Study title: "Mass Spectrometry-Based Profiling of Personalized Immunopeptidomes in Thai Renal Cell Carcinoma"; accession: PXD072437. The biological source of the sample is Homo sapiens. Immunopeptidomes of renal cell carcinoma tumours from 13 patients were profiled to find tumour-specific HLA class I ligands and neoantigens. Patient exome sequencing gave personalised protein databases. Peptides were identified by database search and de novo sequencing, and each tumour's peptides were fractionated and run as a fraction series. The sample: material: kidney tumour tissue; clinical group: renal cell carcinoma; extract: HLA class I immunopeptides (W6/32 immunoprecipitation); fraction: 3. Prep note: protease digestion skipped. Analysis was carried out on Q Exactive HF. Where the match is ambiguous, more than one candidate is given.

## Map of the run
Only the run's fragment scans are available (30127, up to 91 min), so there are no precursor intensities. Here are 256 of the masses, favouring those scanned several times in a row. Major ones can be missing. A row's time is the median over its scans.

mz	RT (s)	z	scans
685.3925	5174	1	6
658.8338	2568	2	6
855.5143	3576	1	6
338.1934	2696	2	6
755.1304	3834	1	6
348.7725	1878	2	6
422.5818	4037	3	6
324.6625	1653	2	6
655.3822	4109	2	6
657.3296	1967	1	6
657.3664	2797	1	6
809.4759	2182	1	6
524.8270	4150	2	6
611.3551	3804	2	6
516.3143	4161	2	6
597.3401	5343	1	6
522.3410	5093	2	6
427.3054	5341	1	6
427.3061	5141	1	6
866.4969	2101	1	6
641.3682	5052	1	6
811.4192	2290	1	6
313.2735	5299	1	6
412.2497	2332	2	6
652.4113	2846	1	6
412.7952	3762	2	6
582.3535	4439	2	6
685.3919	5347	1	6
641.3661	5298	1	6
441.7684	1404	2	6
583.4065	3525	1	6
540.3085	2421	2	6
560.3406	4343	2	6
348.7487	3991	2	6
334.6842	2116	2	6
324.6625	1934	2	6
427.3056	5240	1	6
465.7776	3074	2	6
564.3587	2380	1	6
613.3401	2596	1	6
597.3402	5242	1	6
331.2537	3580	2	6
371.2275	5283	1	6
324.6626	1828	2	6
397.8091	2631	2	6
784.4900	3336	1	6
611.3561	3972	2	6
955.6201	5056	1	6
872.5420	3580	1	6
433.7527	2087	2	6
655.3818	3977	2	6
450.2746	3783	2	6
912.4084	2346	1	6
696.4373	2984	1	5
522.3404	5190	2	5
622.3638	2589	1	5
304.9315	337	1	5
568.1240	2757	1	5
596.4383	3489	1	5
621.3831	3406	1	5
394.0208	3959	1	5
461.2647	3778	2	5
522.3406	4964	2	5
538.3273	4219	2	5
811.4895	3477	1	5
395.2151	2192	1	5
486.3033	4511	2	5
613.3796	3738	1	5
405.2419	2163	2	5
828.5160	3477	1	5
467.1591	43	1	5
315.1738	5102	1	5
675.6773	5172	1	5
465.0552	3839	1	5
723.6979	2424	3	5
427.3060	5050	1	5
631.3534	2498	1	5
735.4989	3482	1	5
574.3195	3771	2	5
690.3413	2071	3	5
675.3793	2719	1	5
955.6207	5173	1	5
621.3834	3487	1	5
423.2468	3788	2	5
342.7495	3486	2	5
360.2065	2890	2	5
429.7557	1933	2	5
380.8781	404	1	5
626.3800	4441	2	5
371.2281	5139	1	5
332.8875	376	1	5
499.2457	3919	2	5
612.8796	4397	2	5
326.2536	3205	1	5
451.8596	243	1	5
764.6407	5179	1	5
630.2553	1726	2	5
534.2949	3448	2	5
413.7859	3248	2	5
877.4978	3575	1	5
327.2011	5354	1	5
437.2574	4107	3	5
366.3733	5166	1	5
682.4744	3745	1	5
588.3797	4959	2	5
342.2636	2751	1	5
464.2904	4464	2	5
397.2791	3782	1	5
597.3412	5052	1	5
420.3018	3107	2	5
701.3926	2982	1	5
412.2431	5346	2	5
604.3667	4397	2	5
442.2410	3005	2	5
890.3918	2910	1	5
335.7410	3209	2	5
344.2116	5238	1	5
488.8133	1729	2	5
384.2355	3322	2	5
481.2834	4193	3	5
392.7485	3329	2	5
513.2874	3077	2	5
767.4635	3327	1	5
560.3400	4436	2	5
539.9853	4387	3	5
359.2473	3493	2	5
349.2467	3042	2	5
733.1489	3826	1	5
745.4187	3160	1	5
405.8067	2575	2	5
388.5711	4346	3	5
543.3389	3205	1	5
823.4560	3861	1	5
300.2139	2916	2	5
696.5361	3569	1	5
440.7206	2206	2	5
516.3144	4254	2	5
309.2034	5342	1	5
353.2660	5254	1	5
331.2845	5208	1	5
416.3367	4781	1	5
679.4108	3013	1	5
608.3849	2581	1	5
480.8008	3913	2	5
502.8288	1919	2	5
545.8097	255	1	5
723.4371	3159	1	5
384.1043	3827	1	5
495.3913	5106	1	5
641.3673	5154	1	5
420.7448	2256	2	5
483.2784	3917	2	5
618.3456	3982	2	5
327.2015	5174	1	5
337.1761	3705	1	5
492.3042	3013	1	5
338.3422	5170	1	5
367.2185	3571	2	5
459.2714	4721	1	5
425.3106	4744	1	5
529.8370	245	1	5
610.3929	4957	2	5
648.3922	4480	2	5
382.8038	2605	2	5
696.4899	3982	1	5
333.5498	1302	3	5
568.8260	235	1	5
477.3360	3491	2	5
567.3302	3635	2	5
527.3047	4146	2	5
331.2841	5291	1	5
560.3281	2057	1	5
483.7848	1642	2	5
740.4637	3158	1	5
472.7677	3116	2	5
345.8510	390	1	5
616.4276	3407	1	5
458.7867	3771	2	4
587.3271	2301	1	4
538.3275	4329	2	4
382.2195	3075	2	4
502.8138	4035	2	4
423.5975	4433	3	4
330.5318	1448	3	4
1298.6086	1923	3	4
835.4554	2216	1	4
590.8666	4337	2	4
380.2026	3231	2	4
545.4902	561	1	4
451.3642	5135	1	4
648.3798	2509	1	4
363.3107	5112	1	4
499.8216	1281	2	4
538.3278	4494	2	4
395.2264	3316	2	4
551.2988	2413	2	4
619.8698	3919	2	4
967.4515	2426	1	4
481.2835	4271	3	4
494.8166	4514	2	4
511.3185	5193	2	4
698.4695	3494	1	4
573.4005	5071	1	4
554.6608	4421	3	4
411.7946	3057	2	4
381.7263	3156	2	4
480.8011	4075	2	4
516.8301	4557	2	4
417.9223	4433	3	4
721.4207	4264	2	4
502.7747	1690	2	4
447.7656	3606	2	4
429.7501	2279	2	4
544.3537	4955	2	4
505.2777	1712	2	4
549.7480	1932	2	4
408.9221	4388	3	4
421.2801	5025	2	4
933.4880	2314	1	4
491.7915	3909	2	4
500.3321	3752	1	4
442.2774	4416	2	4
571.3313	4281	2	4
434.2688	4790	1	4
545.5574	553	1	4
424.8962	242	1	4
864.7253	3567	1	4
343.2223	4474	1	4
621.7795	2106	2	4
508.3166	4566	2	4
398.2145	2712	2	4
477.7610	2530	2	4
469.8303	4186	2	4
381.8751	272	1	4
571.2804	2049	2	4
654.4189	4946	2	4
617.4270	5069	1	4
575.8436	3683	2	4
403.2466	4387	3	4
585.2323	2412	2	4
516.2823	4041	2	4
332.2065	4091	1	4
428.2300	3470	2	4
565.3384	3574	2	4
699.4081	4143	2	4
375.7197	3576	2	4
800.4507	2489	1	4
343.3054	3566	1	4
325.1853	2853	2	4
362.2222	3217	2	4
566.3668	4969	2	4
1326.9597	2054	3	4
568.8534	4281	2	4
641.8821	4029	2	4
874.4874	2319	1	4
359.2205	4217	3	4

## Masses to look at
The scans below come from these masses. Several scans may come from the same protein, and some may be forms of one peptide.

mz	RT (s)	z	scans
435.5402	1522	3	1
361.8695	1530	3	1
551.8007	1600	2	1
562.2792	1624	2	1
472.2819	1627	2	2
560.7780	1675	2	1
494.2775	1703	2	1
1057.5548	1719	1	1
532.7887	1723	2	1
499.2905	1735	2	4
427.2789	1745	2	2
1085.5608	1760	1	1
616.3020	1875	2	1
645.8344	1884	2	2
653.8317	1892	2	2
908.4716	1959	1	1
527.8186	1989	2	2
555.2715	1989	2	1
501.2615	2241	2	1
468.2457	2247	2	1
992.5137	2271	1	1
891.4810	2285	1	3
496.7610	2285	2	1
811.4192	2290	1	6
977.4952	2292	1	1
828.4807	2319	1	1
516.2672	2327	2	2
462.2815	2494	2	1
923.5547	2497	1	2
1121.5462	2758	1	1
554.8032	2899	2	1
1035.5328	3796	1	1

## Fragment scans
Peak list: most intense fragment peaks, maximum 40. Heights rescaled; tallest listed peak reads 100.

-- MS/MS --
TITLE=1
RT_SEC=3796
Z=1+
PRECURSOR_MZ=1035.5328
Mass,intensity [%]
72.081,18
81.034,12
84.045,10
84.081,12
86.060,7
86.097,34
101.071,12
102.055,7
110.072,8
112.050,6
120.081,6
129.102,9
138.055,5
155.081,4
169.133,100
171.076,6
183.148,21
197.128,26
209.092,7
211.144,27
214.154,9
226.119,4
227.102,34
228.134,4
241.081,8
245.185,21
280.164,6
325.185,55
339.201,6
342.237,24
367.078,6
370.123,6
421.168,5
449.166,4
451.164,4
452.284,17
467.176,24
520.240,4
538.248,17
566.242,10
Match: [-17.0265]-QEEPVQPLL [0.99]
Peak annotations: 72.081 imm. V | 84.045 a1 | 86.097 imm. L/I | 101.071 imm. Q | 102.055 imm. E | 241.081 b2 | 245.185 y2 | 325.185 internal PVQ | 339.201 internal QPL | 342.237 y3 | 370.123 b3 | 449.166 b4-H2O | 452.284 y4-H2O | 467.176 b4 | 538.248 a5 | 566.242 b5

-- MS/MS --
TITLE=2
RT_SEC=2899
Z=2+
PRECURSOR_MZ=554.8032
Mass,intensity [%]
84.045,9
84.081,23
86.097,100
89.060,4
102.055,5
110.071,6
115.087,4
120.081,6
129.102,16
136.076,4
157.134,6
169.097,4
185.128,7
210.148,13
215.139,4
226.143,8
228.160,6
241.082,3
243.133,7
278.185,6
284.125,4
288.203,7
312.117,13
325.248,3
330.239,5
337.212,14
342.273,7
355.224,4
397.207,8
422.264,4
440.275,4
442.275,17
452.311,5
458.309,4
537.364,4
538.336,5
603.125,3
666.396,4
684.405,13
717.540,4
Match: [-17.0265]-QEALEPAVRL [0.99]
Peak annotations: 84.045 a1 | 86.097 imm. L/I | 102.055 imm. E | 157.134 internal AL-CO | 169.097 internal PA | 185.128 internal AL | 215.139 internal LE-CO | 241.082 b2 | 243.133 internal LE | 278.185 y5++ | 284.125 a3 | 288.203 y2 | 312.117 b3 | 397.207 internal EPAV | 458.309 y4 | 538.336 y5-NH3 | 666.396 y6-H2O | 684.405 y6

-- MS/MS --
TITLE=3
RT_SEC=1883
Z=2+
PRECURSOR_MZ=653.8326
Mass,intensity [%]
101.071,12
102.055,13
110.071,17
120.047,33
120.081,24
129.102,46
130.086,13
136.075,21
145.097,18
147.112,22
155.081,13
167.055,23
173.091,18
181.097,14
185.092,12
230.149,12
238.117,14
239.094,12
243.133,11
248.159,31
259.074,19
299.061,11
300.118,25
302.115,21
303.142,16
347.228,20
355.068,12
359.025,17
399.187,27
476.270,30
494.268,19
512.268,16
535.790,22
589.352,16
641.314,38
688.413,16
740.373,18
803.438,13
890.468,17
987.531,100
Match: ATM[+15.9949]PSDVLEVTK [0.99]
Peak annotations: 102.055 imm. E | 129.102 y1-H2O | 130.086 y1-NH3 | 145.097 a2 | 147.112 y1 | 155.081 b2-H2O | 173.091 b2 | 185.092 internal PS | 230.149 y2-H2O | 243.133 internal LE | 248.159 y2 | 300.118 internal PSD | 302.115 b3-H2O | 347.228 y3 | 399.187 internal PSDV | 476.270 y4 | 494.268 y9++ | 512.268 internal PSDVL | 589.352 y5 | 641.314 internal PSDVLE | 688.413 y6 | 803.438 y7 | 890.468 y8 | 987.531 y9

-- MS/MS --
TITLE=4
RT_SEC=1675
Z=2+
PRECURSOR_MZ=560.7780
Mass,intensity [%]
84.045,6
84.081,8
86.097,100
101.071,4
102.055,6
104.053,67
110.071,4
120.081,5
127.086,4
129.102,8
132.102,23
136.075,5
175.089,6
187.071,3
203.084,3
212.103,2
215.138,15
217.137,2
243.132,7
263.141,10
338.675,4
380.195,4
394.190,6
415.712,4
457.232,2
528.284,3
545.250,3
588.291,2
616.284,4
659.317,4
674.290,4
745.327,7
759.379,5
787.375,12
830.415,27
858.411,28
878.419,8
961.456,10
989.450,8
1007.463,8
Match: IEERMQAML [0.99]
Peak annotations: 84.045 imm. E-H2O | 86.097 imm. L/I | 101.071 imm. Q | 102.055 imm. E | 104.053 imm. M | 132.102 y1 | 175.089 internal AM-CO | 203.084 internal AM | 215.138 a2 | 243.132 b2 | 263.141 y2 | 394.190 b6++ | 545.250 internal ERMQ | 659.317 b5 | 759.379 a6 | 787.375 b6 | 830.415 a7 | 858.411 b7 | 878.419 y7 | 961.456 a8 | 989.450 b8 | 1007.463 y8

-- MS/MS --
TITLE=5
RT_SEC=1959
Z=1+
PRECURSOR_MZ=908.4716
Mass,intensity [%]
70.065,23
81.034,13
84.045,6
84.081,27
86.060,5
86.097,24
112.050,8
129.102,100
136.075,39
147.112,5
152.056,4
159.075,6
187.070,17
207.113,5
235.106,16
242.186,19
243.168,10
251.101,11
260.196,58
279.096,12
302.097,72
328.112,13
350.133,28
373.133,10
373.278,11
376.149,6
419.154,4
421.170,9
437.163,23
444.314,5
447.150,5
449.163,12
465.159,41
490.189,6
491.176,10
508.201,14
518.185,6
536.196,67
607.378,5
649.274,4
Match: DADYAIKI [0.99]
Peak annotations: 84.081 imm. K-NH3 | 86.097 imm. L/I | 136.075 imm. Y | 159.075 a2 | 187.070 b2 | 207.113 internal YA-CO | 235.106 internal YA | 242.186 y2-H2O | 251.101 internal DY-CO | 260.196 y2 | 279.096 internal DY | 302.097 b3 | 350.133 internal ADY | 373.278 y3 | 421.170 internal ADYA | 437.163 a4 | 444.314 y4 | 447.150 b4-H2O | 465.159 b4 | 508.201 a5 | 518.185 b5-H2O | 536.196 b5 | 607.378 y5 | 649.274 b6

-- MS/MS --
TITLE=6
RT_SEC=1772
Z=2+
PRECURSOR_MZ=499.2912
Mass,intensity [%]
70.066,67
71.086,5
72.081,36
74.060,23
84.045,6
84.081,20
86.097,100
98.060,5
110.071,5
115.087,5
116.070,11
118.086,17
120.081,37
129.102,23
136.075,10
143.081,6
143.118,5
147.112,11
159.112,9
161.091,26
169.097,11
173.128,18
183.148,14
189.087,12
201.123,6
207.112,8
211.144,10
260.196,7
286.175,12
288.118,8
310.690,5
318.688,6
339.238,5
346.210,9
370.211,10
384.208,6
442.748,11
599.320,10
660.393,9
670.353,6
Match: IPLKEMPAV [0.55]; LPAGLM[+15.9949]APLV [0.15]; something else [0.30]
More than one sequence is compatible with the scan.
Peak annotations (top candidate): 70.066 imm. P | 72.081 imm. V | 84.045 imm. E-H2O | 84.081 imm. K-NH3 | 86.097 imm. L/I | 118.086 y1 | 169.097 internal PA | 183.148 a2 | 211.144 b2 | 286.175 y3 | 339.238 internal PLK | 442.748 y8++ | 599.320 internal PLKEM

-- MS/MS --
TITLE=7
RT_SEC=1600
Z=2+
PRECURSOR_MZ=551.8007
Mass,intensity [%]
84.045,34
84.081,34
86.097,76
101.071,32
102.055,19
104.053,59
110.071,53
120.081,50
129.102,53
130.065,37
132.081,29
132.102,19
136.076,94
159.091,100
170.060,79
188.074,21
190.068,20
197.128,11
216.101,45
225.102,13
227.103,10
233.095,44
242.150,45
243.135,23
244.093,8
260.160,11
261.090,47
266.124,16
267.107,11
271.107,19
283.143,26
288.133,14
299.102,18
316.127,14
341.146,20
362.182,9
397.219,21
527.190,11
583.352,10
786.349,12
Match: MELQNKVQL [0.90]
Peak annotations: 84.045 imm. E-H2O | 84.081 imm. K-NH3 | 86.097 imm. L/I | 101.071 imm. Q | 102.055 imm. E | 104.053 imm. M | 132.102 y1 | 233.095 a2 | 242.150 y2-H2O | 243.135 y2-NH3 | 260.160 y2 | 261.090 b2

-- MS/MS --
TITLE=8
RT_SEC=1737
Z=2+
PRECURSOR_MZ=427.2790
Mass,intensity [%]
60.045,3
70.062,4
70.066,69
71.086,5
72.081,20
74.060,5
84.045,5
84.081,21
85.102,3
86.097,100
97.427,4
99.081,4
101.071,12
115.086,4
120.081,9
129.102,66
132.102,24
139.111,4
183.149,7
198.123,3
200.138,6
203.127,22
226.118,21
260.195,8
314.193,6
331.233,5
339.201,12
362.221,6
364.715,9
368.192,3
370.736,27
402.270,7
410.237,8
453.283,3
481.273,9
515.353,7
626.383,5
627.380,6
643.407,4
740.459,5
Match: LPQIAAKI [0.99]
Peak annotations: 70.066 imm. P | 84.045 imm. Q-NH3 | 84.081 imm. K-NH3 | 86.097 imm. L/I | 101.071 imm. Q | 132.102 y1 | 183.149 a2 | 198.123 internal PQ-CO | 200.138 internal AK | 226.118 internal PQ | 260.195 y2 | 331.233 y3 | 339.201 b3 | 362.221 y7-NH3++ | 370.736 y7++ | 402.270 y4 | 410.237 internal PQIA | 481.273 internal PQIAA | 515.353 y5 | 626.383 y6-NH3 | 643.407 y6 | 740.459 y7

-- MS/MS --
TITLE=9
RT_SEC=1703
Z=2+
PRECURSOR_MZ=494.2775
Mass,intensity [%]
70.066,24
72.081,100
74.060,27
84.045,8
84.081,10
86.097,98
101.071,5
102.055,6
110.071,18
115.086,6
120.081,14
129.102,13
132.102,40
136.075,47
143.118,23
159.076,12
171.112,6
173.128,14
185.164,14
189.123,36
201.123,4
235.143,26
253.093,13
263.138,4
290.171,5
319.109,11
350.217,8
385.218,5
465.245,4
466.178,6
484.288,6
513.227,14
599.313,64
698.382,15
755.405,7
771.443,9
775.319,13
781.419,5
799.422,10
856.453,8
Match: REVVDVTGL [0.99]
Peak annotations: 72.081 imm. V | 74.060 imm. T | 84.045 imm. E-H2O | 86.097 imm. L/I | 102.055 imm. E | 132.102 y1 | 159.076 internal TG | 171.112 y2-H2O | 173.128 internal VT-CO | 189.123 y2 | 201.123 internal VT | 290.171 y3 | 385.218 b3 | 484.288 b4 | 599.313 b5 | 698.382 b6 | 781.419 b7-H2O | 799.422 b7 | 856.453 b8

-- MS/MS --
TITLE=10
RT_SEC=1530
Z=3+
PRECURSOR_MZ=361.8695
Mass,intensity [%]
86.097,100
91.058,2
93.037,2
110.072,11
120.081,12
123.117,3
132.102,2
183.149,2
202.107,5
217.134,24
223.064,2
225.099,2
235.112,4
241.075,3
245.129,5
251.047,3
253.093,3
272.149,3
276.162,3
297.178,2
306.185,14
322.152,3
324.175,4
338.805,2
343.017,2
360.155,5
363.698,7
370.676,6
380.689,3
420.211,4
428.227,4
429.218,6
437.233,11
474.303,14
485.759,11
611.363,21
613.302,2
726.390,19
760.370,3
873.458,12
Match: LPFDHSRVI [0.99]
Peak annotations: 86.097 imm. L/I | 110.072 imm. H | 120.081 imm. F | 132.102 y1 | 183.149 a2 | 217.134 internal PF-CO | 225.099 internal HS | 245.129 internal PF | 253.093 internal DH | 297.178 y5-H2O++ | 306.185 y5++ | 324.175 y8+++ | 360.155 internal PFD | 363.698 y6++ | 428.227 y7-H2O++ | 437.233 y7++ | 474.303 y4 | 485.759 y8++ | 611.363 y5 | 726.390 y6 | 873.458 y7

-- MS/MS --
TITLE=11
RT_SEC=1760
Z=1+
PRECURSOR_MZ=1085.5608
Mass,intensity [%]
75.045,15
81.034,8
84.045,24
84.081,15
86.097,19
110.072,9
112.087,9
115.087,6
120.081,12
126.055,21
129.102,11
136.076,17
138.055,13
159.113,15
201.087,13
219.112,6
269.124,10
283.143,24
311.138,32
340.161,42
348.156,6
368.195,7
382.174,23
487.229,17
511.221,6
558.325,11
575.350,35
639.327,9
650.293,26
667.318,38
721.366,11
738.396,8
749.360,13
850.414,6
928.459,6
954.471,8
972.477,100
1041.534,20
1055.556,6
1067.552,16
Match: YFAERVTSL [0.99]
Peak annotations: 84.045 imm. E-H2O | 86.097 imm. L/I | 112.087 imm. R-NH3 | 120.081 imm. F | 136.076 imm. Y | 201.087 internal AE | 219.112 internal FA | 283.143 a2 | 311.138 b2 | 348.156 internal FAE | 382.174 b3 | 511.221 b4 | 558.325 y5-NH3 | 575.350 y5 | 639.327 a5 | 650.293 b5-NH3 | 667.318 b5 | 749.360 b6-NH3 | 850.414 b7-NH3 | 954.471 b8 | 1067.552 p-H2O

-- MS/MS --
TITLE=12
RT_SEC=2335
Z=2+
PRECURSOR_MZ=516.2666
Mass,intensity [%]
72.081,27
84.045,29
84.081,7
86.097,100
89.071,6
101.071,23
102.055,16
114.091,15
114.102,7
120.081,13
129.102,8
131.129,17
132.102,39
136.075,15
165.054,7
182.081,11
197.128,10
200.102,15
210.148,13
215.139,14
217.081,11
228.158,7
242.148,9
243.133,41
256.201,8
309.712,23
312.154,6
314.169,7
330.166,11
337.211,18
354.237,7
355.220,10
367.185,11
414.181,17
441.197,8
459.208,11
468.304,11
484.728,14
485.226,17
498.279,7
Match: LESELEAQL [0.90]; ITDEAQELI [0.05]
More than one sequence is compatible with the scan.
Peak annotations (top candidate): 84.045 imm. E-H2O | 86.097 imm. L/I | 101.071 imm. Q | 102.055 imm. E | 114.091 y1-H2O | 132.102 y1 | 215.139 a2 | 242.148 y2-H2O | 243.133 b2 | 312.154 b3-H2O | 314.169 y3-NH3 | 330.166 b3 | 441.197 b4-H2O | 459.208 b4

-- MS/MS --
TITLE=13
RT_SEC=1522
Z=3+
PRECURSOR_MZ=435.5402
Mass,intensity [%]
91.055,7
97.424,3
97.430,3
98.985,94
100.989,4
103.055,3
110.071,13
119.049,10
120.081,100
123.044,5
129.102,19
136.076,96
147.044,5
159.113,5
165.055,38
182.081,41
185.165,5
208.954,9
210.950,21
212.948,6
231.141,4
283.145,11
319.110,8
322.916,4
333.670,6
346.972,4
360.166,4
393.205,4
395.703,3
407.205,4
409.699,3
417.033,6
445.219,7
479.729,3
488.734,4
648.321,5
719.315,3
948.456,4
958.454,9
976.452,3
Match: YFHDRVASFY [0.99]
Peak annotations: 110.071 imm. H | 120.081 imm. F | 136.076 imm. Y | 182.081 y1 | 283.145 a2 | 360.166 b5++ | 409.699 b6++ | 445.219 b7++ | 479.729 b8-H2O++ | 488.734 b8++ | 958.454 b8-H2O | 976.452 b8

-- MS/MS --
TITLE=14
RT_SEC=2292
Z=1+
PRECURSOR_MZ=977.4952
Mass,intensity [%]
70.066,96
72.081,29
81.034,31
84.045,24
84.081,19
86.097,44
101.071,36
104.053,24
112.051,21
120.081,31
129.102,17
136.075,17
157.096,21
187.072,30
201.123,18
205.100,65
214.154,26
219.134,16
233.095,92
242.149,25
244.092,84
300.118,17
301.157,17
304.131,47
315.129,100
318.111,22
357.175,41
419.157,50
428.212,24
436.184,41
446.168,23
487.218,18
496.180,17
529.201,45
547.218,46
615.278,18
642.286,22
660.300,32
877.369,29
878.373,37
Match: TMADQIVTV [0.95]
Peak annotations: 72.081 imm. V | 84.045 imm. Q-NH3 | 86.097 imm. L/I | 101.071 imm. Q | 104.053 imm. M | 201.123 y2-H2O | 205.100 a2 | 219.134 y2 | 233.095 b2 | 304.131 b3 | 315.129 internal ADQ | 318.111 internal MAD | 357.175 internal DQI | 419.157 b4 | 428.212 internal ADQI | 446.168 internal MADQ | 529.201 b5-H2O | 547.218 b5 | 642.286 b6-H2O | 660.300 b6

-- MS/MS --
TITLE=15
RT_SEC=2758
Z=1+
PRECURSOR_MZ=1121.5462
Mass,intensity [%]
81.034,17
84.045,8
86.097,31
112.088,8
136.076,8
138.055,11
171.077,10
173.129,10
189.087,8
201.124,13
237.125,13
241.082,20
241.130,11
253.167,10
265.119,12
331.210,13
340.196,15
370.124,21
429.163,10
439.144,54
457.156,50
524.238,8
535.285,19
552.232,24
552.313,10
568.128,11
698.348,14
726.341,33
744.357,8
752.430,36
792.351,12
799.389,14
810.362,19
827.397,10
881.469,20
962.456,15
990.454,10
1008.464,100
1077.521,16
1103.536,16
Match: [-17.0265]-QEESLRTYL [0.99]
Peak annotations: 84.045 a1 | 86.097 imm. L/I | 112.088 imm. R-NH3 | 136.076 imm. Y | 173.129 internal SL-CO | 201.124 internal SL | 237.125 internal TY-CO | 241.082 b2 | 265.119 internal TY | 370.124 b3 | 429.163 a4 | 439.144 b4-H2O | 457.156 b4 | 535.285 y4-NH3 | 552.232 b5-H2O | 552.313 y4 | 698.348 a6 | 726.341 b6 | 752.430 y6 | 810.362 b7-NH3 | 881.469 y7 | 962.456 a8 | 990.454 b8 | 1103.536 p-H2O

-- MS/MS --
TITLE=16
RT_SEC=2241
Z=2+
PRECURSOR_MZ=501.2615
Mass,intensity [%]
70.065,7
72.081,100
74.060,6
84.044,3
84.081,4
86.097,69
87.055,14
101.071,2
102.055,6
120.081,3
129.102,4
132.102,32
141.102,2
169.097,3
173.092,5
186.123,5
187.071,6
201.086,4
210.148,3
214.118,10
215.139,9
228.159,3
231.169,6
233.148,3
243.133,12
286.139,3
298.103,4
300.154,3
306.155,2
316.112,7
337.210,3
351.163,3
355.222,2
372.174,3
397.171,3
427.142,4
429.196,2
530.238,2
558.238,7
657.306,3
Match: LEEGEVNVL [0.99]
Peak annotations: 72.081 imm. V | 84.044 imm. E-H2O | 86.097 imm. L/I | 87.055 imm. N | 102.055 imm. E | 132.102 y1 | 186.123 internal VN-CO | 187.071 internal EG | 214.118 internal VN | 215.139 a2 | 231.169 y2 | 243.133 b2 | 286.139 internal GEV | 298.103 internal EEG-H2O | 316.112 internal EEG | 372.174 b3 | 429.196 b4 | 558.238 b5 | 657.306 b6

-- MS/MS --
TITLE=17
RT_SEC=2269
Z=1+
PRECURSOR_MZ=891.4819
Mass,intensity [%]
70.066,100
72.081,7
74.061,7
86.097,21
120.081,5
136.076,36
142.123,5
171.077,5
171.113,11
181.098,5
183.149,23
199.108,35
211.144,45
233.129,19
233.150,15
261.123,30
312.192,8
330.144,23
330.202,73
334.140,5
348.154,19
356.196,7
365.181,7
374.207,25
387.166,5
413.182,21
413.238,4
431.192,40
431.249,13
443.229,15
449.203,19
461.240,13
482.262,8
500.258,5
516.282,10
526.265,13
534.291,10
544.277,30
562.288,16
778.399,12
Match: IPYSTPTL [0.99]
Peak annotations: 70.066 imm. P | 74.061 imm. T | 86.097 imm. L/I | 136.076 imm. Y | 171.113 internal TP-CO | 181.098 internal TP-H2O | 183.149 a2 | 199.108 internal TP | 211.144 b2 | 233.129 internal PY-CO | 233.150 y2 | 261.123 internal PY | 312.192 y3-H2O | 330.144 internal PYS-H2O | 330.202 y3 | 348.154 internal PYS | 374.207 b3 | 413.238 y4-H2O | 431.249 y4 | 443.229 b4-H2O | 449.203 internal PYST | 461.240 b4 | 534.291 a5 | 544.277 b5-H2O | 562.288 b5 | 778.399 y7

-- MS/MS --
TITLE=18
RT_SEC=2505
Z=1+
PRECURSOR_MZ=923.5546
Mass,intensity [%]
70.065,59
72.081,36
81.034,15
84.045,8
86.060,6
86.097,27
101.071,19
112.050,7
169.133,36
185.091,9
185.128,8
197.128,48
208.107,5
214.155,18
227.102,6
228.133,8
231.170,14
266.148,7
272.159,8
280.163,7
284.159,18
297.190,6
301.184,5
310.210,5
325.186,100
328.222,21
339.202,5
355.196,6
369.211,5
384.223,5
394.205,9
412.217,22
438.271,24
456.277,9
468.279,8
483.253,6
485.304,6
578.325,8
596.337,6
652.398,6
Match: IASPVQPVL [0.99]
Peak annotations: 70.065 imm. P | 72.081 imm. V | 84.045 imm. Q-NH3 | 86.097 imm. L/I | 101.071 imm. Q | 185.128 b2 | 231.170 y2 | 266.148 internal SPV-H2O | 272.159 b3 | 284.159 internal SPV | 310.210 y3-H2O | 325.186 internal PVQ | 328.222 y3 | 355.196 internal ASPV | 369.211 b4 | 412.217 internal SPVQ | 438.271 y4-H2O | 456.277 y4 | 468.279 b5 | 578.325 b6-H2O | 596.337 b6 | 652.398 y6

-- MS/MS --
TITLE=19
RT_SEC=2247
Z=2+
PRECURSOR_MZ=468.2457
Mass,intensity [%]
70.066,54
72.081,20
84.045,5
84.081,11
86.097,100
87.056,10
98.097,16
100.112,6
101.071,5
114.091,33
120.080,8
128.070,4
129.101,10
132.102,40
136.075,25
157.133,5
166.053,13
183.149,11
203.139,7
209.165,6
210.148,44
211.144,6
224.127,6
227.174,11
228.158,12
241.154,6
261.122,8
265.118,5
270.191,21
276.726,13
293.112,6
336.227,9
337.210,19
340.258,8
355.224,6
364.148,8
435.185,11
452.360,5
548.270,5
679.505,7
Match: YEAALNAAL [0.99]
Peak annotations: 84.045 imm. E-H2O | 86.097 imm. L/I | 87.056 imm. N | 114.091 y1-H2O | 132.102 y1 | 136.075 imm. Y | 203.139 y2 | 265.118 a2 | 293.112 b2 | 364.148 b3 | 435.185 b4 | 548.270 b5

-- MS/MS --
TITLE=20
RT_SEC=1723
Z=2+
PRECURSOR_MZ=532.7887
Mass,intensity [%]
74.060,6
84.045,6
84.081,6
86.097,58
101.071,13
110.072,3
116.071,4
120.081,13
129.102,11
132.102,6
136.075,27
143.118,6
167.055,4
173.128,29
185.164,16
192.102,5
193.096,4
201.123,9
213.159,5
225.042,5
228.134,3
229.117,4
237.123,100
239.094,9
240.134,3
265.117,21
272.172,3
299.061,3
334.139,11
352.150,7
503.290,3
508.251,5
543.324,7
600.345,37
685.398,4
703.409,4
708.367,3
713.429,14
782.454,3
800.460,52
Match: TYSLGSALRP [0.99]
Peak annotations: 74.060 a1 | 86.097 imm. L/I | 116.071 y1 | 136.075 imm. Y | 173.128 internal SL-CO | 201.123 internal SL | 237.123 a2 | 265.117 b2 | 272.172 y2 | 334.139 b3-H2O | 352.150 b3 | 543.324 y5 | 600.345 y6 | 713.429 y7 | 782.454 y8-H2O | 800.460 y8

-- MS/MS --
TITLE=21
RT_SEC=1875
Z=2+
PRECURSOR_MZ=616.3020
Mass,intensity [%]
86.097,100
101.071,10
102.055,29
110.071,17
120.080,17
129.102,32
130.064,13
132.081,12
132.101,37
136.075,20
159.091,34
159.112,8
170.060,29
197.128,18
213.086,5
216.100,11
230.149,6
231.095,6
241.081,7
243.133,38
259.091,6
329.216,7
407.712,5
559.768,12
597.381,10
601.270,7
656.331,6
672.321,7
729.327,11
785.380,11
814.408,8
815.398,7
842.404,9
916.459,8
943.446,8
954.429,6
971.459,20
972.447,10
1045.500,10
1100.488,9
Match: WEERQIEEL [0.99]
Peak annotations: 86.097 imm. L/I | 101.071 imm. Q | 102.055 imm. E | 132.101 y1 | 159.091 imm. W | 231.095 internal EE-CO | 241.081 internal EE-H2O | 243.133 y2-H2O | 259.091 internal EE | 601.270 b4 | 729.327 b5 | 814.408 a6 | 842.404 b6 | 916.459 y7 | 954.429 b7-NH3 | 971.459 b7 | 1045.500 y8 | 1100.488 b8

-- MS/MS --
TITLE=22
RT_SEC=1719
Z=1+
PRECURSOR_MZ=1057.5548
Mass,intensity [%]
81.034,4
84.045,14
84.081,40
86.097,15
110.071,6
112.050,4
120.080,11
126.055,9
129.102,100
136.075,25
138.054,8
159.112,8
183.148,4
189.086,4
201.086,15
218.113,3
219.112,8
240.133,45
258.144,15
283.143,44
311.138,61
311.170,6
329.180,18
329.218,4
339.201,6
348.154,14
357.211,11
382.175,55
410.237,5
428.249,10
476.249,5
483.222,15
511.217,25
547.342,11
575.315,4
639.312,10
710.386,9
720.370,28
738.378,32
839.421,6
Match: YFAEKVTSL [0.99]
Peak annotations: 84.045 imm. E-H2O | 84.081 imm. K-NH3 | 86.097 imm. L/I | 120.080 imm. F | 136.075 imm. Y | 189.086 internal TS | 201.086 internal AE | 219.112 internal FA | 240.133 internal EK-H2O | 258.144 internal EK | 283.143 a2 | 311.138 b2 | 311.170 internal AEK-H2O | 329.180 internal AEK | 329.218 internal KVT | 339.201 internal EKV-H2O | 348.154 internal FAE | 357.211 internal EKV | 382.175 b3 | 428.249 internal AEKV | 476.249 internal FAEK | 483.222 a4 | 511.217 b4 | 547.342 y5 | 639.312 b5 | 710.386 a6 | 720.370 b6-H2O | 738.378 b6 | 839.421 b7

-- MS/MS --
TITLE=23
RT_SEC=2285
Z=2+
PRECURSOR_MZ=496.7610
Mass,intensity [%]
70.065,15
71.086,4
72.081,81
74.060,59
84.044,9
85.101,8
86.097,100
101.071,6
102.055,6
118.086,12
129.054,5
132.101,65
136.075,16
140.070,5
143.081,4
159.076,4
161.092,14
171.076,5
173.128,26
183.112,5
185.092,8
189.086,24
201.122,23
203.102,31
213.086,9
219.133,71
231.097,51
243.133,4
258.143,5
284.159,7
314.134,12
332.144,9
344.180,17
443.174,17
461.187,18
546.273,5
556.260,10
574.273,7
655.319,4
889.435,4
Match: TETEIVTSL [0.99]
Peak annotations: 72.081 imm. V | 74.060 a1 | 84.044 imm. E-H2O | 86.097 imm. L/I | 102.055 imm. E | 132.101 y1 | 161.092 internal TS-CO | 171.076 internal TS-H2O | 189.086 internal TS | 201.122 y2-H2O | 203.102 a2 | 213.086 b2-H2O | 219.133 y2 | 231.097 b2 | 243.133 internal EI | 314.134 b3-H2O | 332.144 b3 | 344.180 internal TEI | 443.174 b4-H2O | 461.187 b4 | 546.273 a5 | 556.260 b5-H2O | 574.273 b5

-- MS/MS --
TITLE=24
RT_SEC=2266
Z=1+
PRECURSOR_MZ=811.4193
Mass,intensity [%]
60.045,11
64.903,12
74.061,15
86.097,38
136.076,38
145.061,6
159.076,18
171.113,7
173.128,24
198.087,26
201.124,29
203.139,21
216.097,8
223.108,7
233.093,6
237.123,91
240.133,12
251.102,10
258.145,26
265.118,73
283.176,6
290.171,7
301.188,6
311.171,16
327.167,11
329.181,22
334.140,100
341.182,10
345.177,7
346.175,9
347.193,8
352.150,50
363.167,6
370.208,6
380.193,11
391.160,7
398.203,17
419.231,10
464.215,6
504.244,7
Compared with scan 20, this peptide measures about 253.15 Da lighter. Recurring here: scan 20's b2 and b3. Shifted by that mass: that scan's y5 to 290.171 (y3 here), y6 to 347.193 (y4 here).
Match: TYSLGSAL [0.95]
Peak annotations: 60.045 imm. S | 74.061 a1 | 86.097 imm. L/I | 136.076 imm. Y | 145.061 internal GS | 159.076 internal SA | 171.113 internal LG | 173.128 internal SL-CO | 198.087 internal GSA-H2O | 201.124 internal SL | 203.139 y2 | 216.097 internal GSA | 223.108 internal YS-CO | 233.093 internal YS-H2O | 237.123 a2 | 240.133 internal SLG-H2O | 251.102 internal YS | 258.145 internal SLG | 265.118 b2 | 290.171 y3 | 329.181 y4-H2O | 345.177 internal SLGS | 347.193 y4 | 352.150 b3 | 504.244 b5-H2O

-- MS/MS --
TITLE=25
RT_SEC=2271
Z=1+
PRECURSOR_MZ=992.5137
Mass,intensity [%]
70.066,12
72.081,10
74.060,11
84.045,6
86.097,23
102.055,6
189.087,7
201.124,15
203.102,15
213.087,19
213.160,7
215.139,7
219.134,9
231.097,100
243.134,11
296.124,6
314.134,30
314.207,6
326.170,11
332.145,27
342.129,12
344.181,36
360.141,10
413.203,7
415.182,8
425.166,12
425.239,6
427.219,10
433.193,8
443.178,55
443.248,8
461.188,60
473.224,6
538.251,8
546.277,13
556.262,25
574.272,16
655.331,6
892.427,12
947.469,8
Same neutral mass as scan 23, at another charge and at about the same time. The peaks in common include scan 23's b2, b3, b4, b5 and y2.
Match: TETEIVTSL [0.99]
Peak annotations: 72.081 imm. V | 74.060 a1 | 84.045 imm. E-H2O | 86.097 imm. L/I | 102.055 imm. E | 189.087 internal TS | 201.124 y2-H2O | 203.102 a2 | 213.160 internal IV | 215.139 internal EI-CO | 219.134 y2 | 231.097 b2 | 243.134 internal EI | 314.207 internal IVT | 326.170 internal TEI-H2O | 332.145 b3 | 342.129 internal ETE-H2O | 344.181 internal TEI | 360.141 internal ETE | 433.193 a4 | 443.178 b4-H2O | 443.248 internal TEIV | 461.188 b4 | 473.224 internal ETEI | 546.277 a5 | 556.262 b5-H2O | 574.272 b5 | 655.331 b6-H2O

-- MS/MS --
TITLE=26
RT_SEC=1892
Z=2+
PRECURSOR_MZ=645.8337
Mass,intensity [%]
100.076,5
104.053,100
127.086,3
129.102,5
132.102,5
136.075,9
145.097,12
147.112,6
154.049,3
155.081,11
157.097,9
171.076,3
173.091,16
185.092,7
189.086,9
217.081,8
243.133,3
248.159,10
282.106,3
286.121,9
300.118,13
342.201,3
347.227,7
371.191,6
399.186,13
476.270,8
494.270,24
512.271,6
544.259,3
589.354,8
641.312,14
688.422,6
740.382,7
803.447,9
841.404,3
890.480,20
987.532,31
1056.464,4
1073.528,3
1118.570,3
Against scan 3, the neutral mass is about 16.00 Da lighter. The peaks in common include scan 3's y3, y4, y5, y6, y7, y8, y9 and y9++.
Match: ATMPSDVLEVTK [0.99]
Peak annotations: 104.053 imm. M | 129.102 y1-H2O | 145.097 a2 | 147.112 y1 | 155.081 b2-H2O | 157.097 internal PS-CO | 173.091 b2 | 185.092 internal PS | 243.133 internal LE | 248.159 y2 | 282.106 internal PSD-H2O | 286.121 b3-H2O | 300.118 internal PSD | 342.201 internal VLE | 347.227 y3 | 399.186 internal PSDV | 476.270 y4 | 494.270 y9++ | 512.271 internal PSDVL | 589.354 y5 | 641.312 internal PSDVLE | 688.422 y6 | 803.447 y7 | 890.480 y8 | 987.532 y9 | 1118.570 y10

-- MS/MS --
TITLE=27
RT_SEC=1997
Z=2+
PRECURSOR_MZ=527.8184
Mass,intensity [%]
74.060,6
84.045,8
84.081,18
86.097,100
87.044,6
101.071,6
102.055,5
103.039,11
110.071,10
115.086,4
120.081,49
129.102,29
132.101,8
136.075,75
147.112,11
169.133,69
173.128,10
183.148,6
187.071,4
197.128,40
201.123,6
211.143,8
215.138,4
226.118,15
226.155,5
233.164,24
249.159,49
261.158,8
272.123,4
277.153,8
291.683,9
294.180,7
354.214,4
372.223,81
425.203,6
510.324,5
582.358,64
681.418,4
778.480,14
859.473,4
Match: YLPVPLPQK [0.98]
Peak annotations: 84.045 imm. Q-NH3 | 84.081 imm. K-NH3 | 86.097 imm. L/I | 101.071 imm. Q | 129.102 y1-H2O | 136.075 imm. Y | 147.112 y1 | 169.133 internal PV-CO | 183.148 internal LP-CO | 197.128 internal PV | 211.143 internal LP | 226.118 internal PQ | 249.159 a2 | 277.153 b2 | 291.683 y5++ | 294.180 internal PVP | 354.214 y3-H2O | 372.223 y3 | 582.358 y5 | 778.480 y7

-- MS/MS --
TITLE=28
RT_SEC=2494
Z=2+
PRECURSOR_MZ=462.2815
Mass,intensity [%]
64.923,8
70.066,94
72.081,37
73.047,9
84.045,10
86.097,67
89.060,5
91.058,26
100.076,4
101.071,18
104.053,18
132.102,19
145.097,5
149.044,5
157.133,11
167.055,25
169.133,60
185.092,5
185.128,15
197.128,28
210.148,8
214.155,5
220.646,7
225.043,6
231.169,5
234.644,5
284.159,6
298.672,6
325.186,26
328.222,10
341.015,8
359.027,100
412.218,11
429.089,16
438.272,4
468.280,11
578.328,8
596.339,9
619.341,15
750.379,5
Same neutral mass as scan 18, at another charge and at about the same time. The peaks in common include scan 18's b2, b5, b6, y2 and y3.
Match: IASPVQPVL [0.95]
Peak annotations: 70.066 imm. P | 72.081 imm. V | 84.045 imm. Q-NH3 | 86.097 imm. L/I | 101.071 imm. Q | 132.102 y1 | 157.133 a2 | 185.128 b2 | 231.169 y2 | 284.159 internal SPV | 325.186 internal PVQ | 328.222 y3 | 412.218 internal SPVQ | 438.272 y4-H2O | 468.280 b5 | 578.328 b6-H2O | 596.339 b6

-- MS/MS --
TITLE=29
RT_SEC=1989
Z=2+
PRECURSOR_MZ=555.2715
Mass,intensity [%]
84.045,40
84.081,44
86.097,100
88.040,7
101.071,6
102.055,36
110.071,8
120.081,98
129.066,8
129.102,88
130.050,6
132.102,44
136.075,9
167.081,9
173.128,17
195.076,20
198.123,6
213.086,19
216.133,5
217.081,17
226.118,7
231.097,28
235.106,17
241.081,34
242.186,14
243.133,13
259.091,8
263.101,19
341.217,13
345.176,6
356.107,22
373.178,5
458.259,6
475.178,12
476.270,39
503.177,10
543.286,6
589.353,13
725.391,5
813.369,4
Match: EEDFIKSEL [0.99]
Peak annotations: 84.045 imm. E-H2O | 84.081 imm. K-NH3 | 86.097 imm. L/I | 88.040 imm. D | 102.055 a1 | 120.081 imm. F | 132.102 y1 | 198.123 internal KS-H2O | 216.133 internal KS | 217.081 internal SE | 231.097 a2 | 235.106 internal DF-CO | 241.081 b2-H2O | 242.186 internal IK | 243.133 y2-H2O | 259.091 b2 | 263.101 internal DF | 345.176 internal KSE | 356.107 b3-H2O | 373.178 b6-NH3++ | 458.259 y4-H2O | 476.270 y4 | 503.177 b4-H2O | 589.353 y5

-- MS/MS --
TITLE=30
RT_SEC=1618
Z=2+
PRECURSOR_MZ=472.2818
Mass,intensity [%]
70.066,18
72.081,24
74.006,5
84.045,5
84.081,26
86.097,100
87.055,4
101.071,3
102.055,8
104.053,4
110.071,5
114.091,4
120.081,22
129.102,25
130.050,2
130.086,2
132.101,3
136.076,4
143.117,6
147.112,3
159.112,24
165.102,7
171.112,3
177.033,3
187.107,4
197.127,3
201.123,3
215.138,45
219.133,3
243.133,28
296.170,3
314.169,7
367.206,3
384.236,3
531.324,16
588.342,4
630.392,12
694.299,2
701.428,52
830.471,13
Match: LEAAIRASL [0.85]; IEAVAAKNK [0.10]
More than one sequence is compatible with the scan.
Peak annotations (top candidate): 84.045 imm. E-H2O | 86.097 imm. L/I | 102.055 imm. E | 114.091 y1-H2O | 132.101 y1 | 201.123 y2-H2O | 215.138 a2 | 219.133 y2 | 243.133 b2 | 314.169 b3 | 630.392 y6 | 701.428 y7 | 830.471 y8

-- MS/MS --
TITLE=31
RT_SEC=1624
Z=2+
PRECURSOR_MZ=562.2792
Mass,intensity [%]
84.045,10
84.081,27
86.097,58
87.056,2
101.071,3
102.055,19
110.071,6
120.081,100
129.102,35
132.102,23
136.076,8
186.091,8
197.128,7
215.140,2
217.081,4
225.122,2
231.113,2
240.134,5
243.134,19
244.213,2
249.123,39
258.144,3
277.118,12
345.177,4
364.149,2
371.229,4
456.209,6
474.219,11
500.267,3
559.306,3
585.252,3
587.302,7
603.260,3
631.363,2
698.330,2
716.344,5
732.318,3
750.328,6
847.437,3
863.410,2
Match: FESEKEIEL [0.65]; TFDEKELEL [0.20]
More than one sequence is compatible with the scan.
Peak annotations (top candidate): 84.045 imm. E-H2O | 84.081 imm. K-NH3 | 86.097 imm. L/I | 102.055 imm. E | 120.081 imm. F | 132.102 y1 | 217.081 internal ES | 240.134 internal EK-H2O | 243.134 y2-H2O | 249.123 a2 | 258.144 internal EK | 277.118 b2 | 345.177 internal SEK | 364.149 b3 | 371.229 internal KEI | 474.219 internal ESEK | 500.267 internal EKEI | 631.363 y5 | 732.318 b6-H2O | 750.328 b6 | 847.437 y7 | 863.410 b7

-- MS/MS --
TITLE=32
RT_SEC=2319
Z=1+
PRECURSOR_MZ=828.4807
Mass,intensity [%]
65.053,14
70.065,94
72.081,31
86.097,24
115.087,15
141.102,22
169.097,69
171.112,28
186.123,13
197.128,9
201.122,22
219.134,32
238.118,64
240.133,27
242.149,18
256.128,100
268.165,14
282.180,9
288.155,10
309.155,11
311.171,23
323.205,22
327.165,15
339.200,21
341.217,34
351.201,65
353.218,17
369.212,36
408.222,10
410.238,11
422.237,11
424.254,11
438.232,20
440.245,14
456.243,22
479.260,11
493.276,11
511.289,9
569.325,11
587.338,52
Match: VAAPASLSL [0.90]; GIAPAISLS [0.05]
More than one sequence is compatible with the scan.
Peak annotations (top candidate): 70.065 imm. P | 72.081 imm. V | 86.097 imm. L/I | 171.112 b2 | 201.122 y2-H2O | 219.134 y2 | 238.118 internal PAS-H2O | 240.133 internal AAP | 242.149 b3 | 256.128 internal PAS | 288.155 internal SLS | 311.171 internal AAPA | 327.165 internal APAS | 339.200 b4 | 369.212 internal PASL | 410.238 b5 | 456.243 internal PASLS | 479.260 b6-H2O | 569.325 y6-H2O | 587.338 y6

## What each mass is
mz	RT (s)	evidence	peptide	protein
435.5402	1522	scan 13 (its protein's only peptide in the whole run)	YFHDRVASFY	MIOS (rests on one peptide)
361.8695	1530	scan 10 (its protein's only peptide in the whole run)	LPFDHSRVI	PTPN6 (rests on one peptide)
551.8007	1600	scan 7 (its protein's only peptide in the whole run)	MELQNKVQL	CREB3 (rests on one peptide)
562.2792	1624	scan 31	FESEKEIEL (uncertain)	-
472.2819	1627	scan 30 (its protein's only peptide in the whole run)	LEAAIRASL	UBXN7 (rests on one peptide)
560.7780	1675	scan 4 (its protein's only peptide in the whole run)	IEERMQAML	SHPRH (rests on one peptide)
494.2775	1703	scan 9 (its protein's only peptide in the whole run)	REVVDVTGL	HNF1B (rests on one peptide)
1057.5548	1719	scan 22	YFAEKVTSL	CRIP2
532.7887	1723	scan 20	TYSLGSALRP	VIM
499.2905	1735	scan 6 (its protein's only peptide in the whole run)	IPLKEMPAV (uncertain)	SPRYD7, if the peptide is right (rests on one peptide)
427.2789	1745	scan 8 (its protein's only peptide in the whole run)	LPQIAAKI	FLOT2 (rests on one peptide)
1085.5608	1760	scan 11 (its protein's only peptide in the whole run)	YFAERVTSL	CRIP1 (rests on one peptide)
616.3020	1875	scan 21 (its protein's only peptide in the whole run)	WEERQIEEL	RRP1 (rests on one peptide)
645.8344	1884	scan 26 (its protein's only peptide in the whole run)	ATMPSDVLEVTK	EIF4A1 (rests on one peptide)
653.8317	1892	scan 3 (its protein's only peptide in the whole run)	ATM[+15.9949]PSDVLEVTK	EIF4A1 (rests on one peptide)
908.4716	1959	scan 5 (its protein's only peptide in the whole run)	DADYAIKI	SF3B4 (rests on one peptide)
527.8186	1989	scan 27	YLPVPLPQK	USP19
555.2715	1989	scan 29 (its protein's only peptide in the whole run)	EEDFIKSEL	COTL1 (rests on one peptide)
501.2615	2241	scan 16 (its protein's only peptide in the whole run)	LEEGEVNVL	TRIM22 (rests on one peptide)
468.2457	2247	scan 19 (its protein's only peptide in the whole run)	YEAALNAAL	GBE1 (rests on one peptide)
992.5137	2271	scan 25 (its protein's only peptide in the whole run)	TETEIVTSL	BBS2 (rests on one peptide)
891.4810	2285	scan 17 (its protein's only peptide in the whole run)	IPYSTPTL	BBS10 (rests on one peptide)
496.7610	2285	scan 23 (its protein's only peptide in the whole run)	TETEIVTSL	BBS2 (rests on one peptide)
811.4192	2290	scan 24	TYSLGSAL	VIM
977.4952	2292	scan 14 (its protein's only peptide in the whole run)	TMADQIVTV	STXBP3 (rests on one peptide)
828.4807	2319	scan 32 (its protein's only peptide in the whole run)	VAAPASLSL	SPART (rests on one peptide)
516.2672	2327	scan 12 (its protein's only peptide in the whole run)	LESELEAQL	RIPOR1 (rests on one peptide)
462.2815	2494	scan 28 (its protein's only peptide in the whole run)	IASPVQPVL	NPAT (rests on one peptide)
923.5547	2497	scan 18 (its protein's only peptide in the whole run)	IASPVQPVL	NPAT (rests on one peptide)
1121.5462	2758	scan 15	[-17.0265]-QEESLRTYL	EIF3CL (or a close relative)
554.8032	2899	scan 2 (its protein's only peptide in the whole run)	[-17.0265]-QEALEPAVRL	EXOSC6 (rests on one peptide)
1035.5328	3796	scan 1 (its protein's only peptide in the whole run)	[-17.0265]-QEEPVQPLL	SLC7A6OS (rests on one peptide)

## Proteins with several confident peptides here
- Scans 20 and 24: 2 peptides of Vimentin (VIM, P08670). These scans cover residues 37-46 of its 466 residues.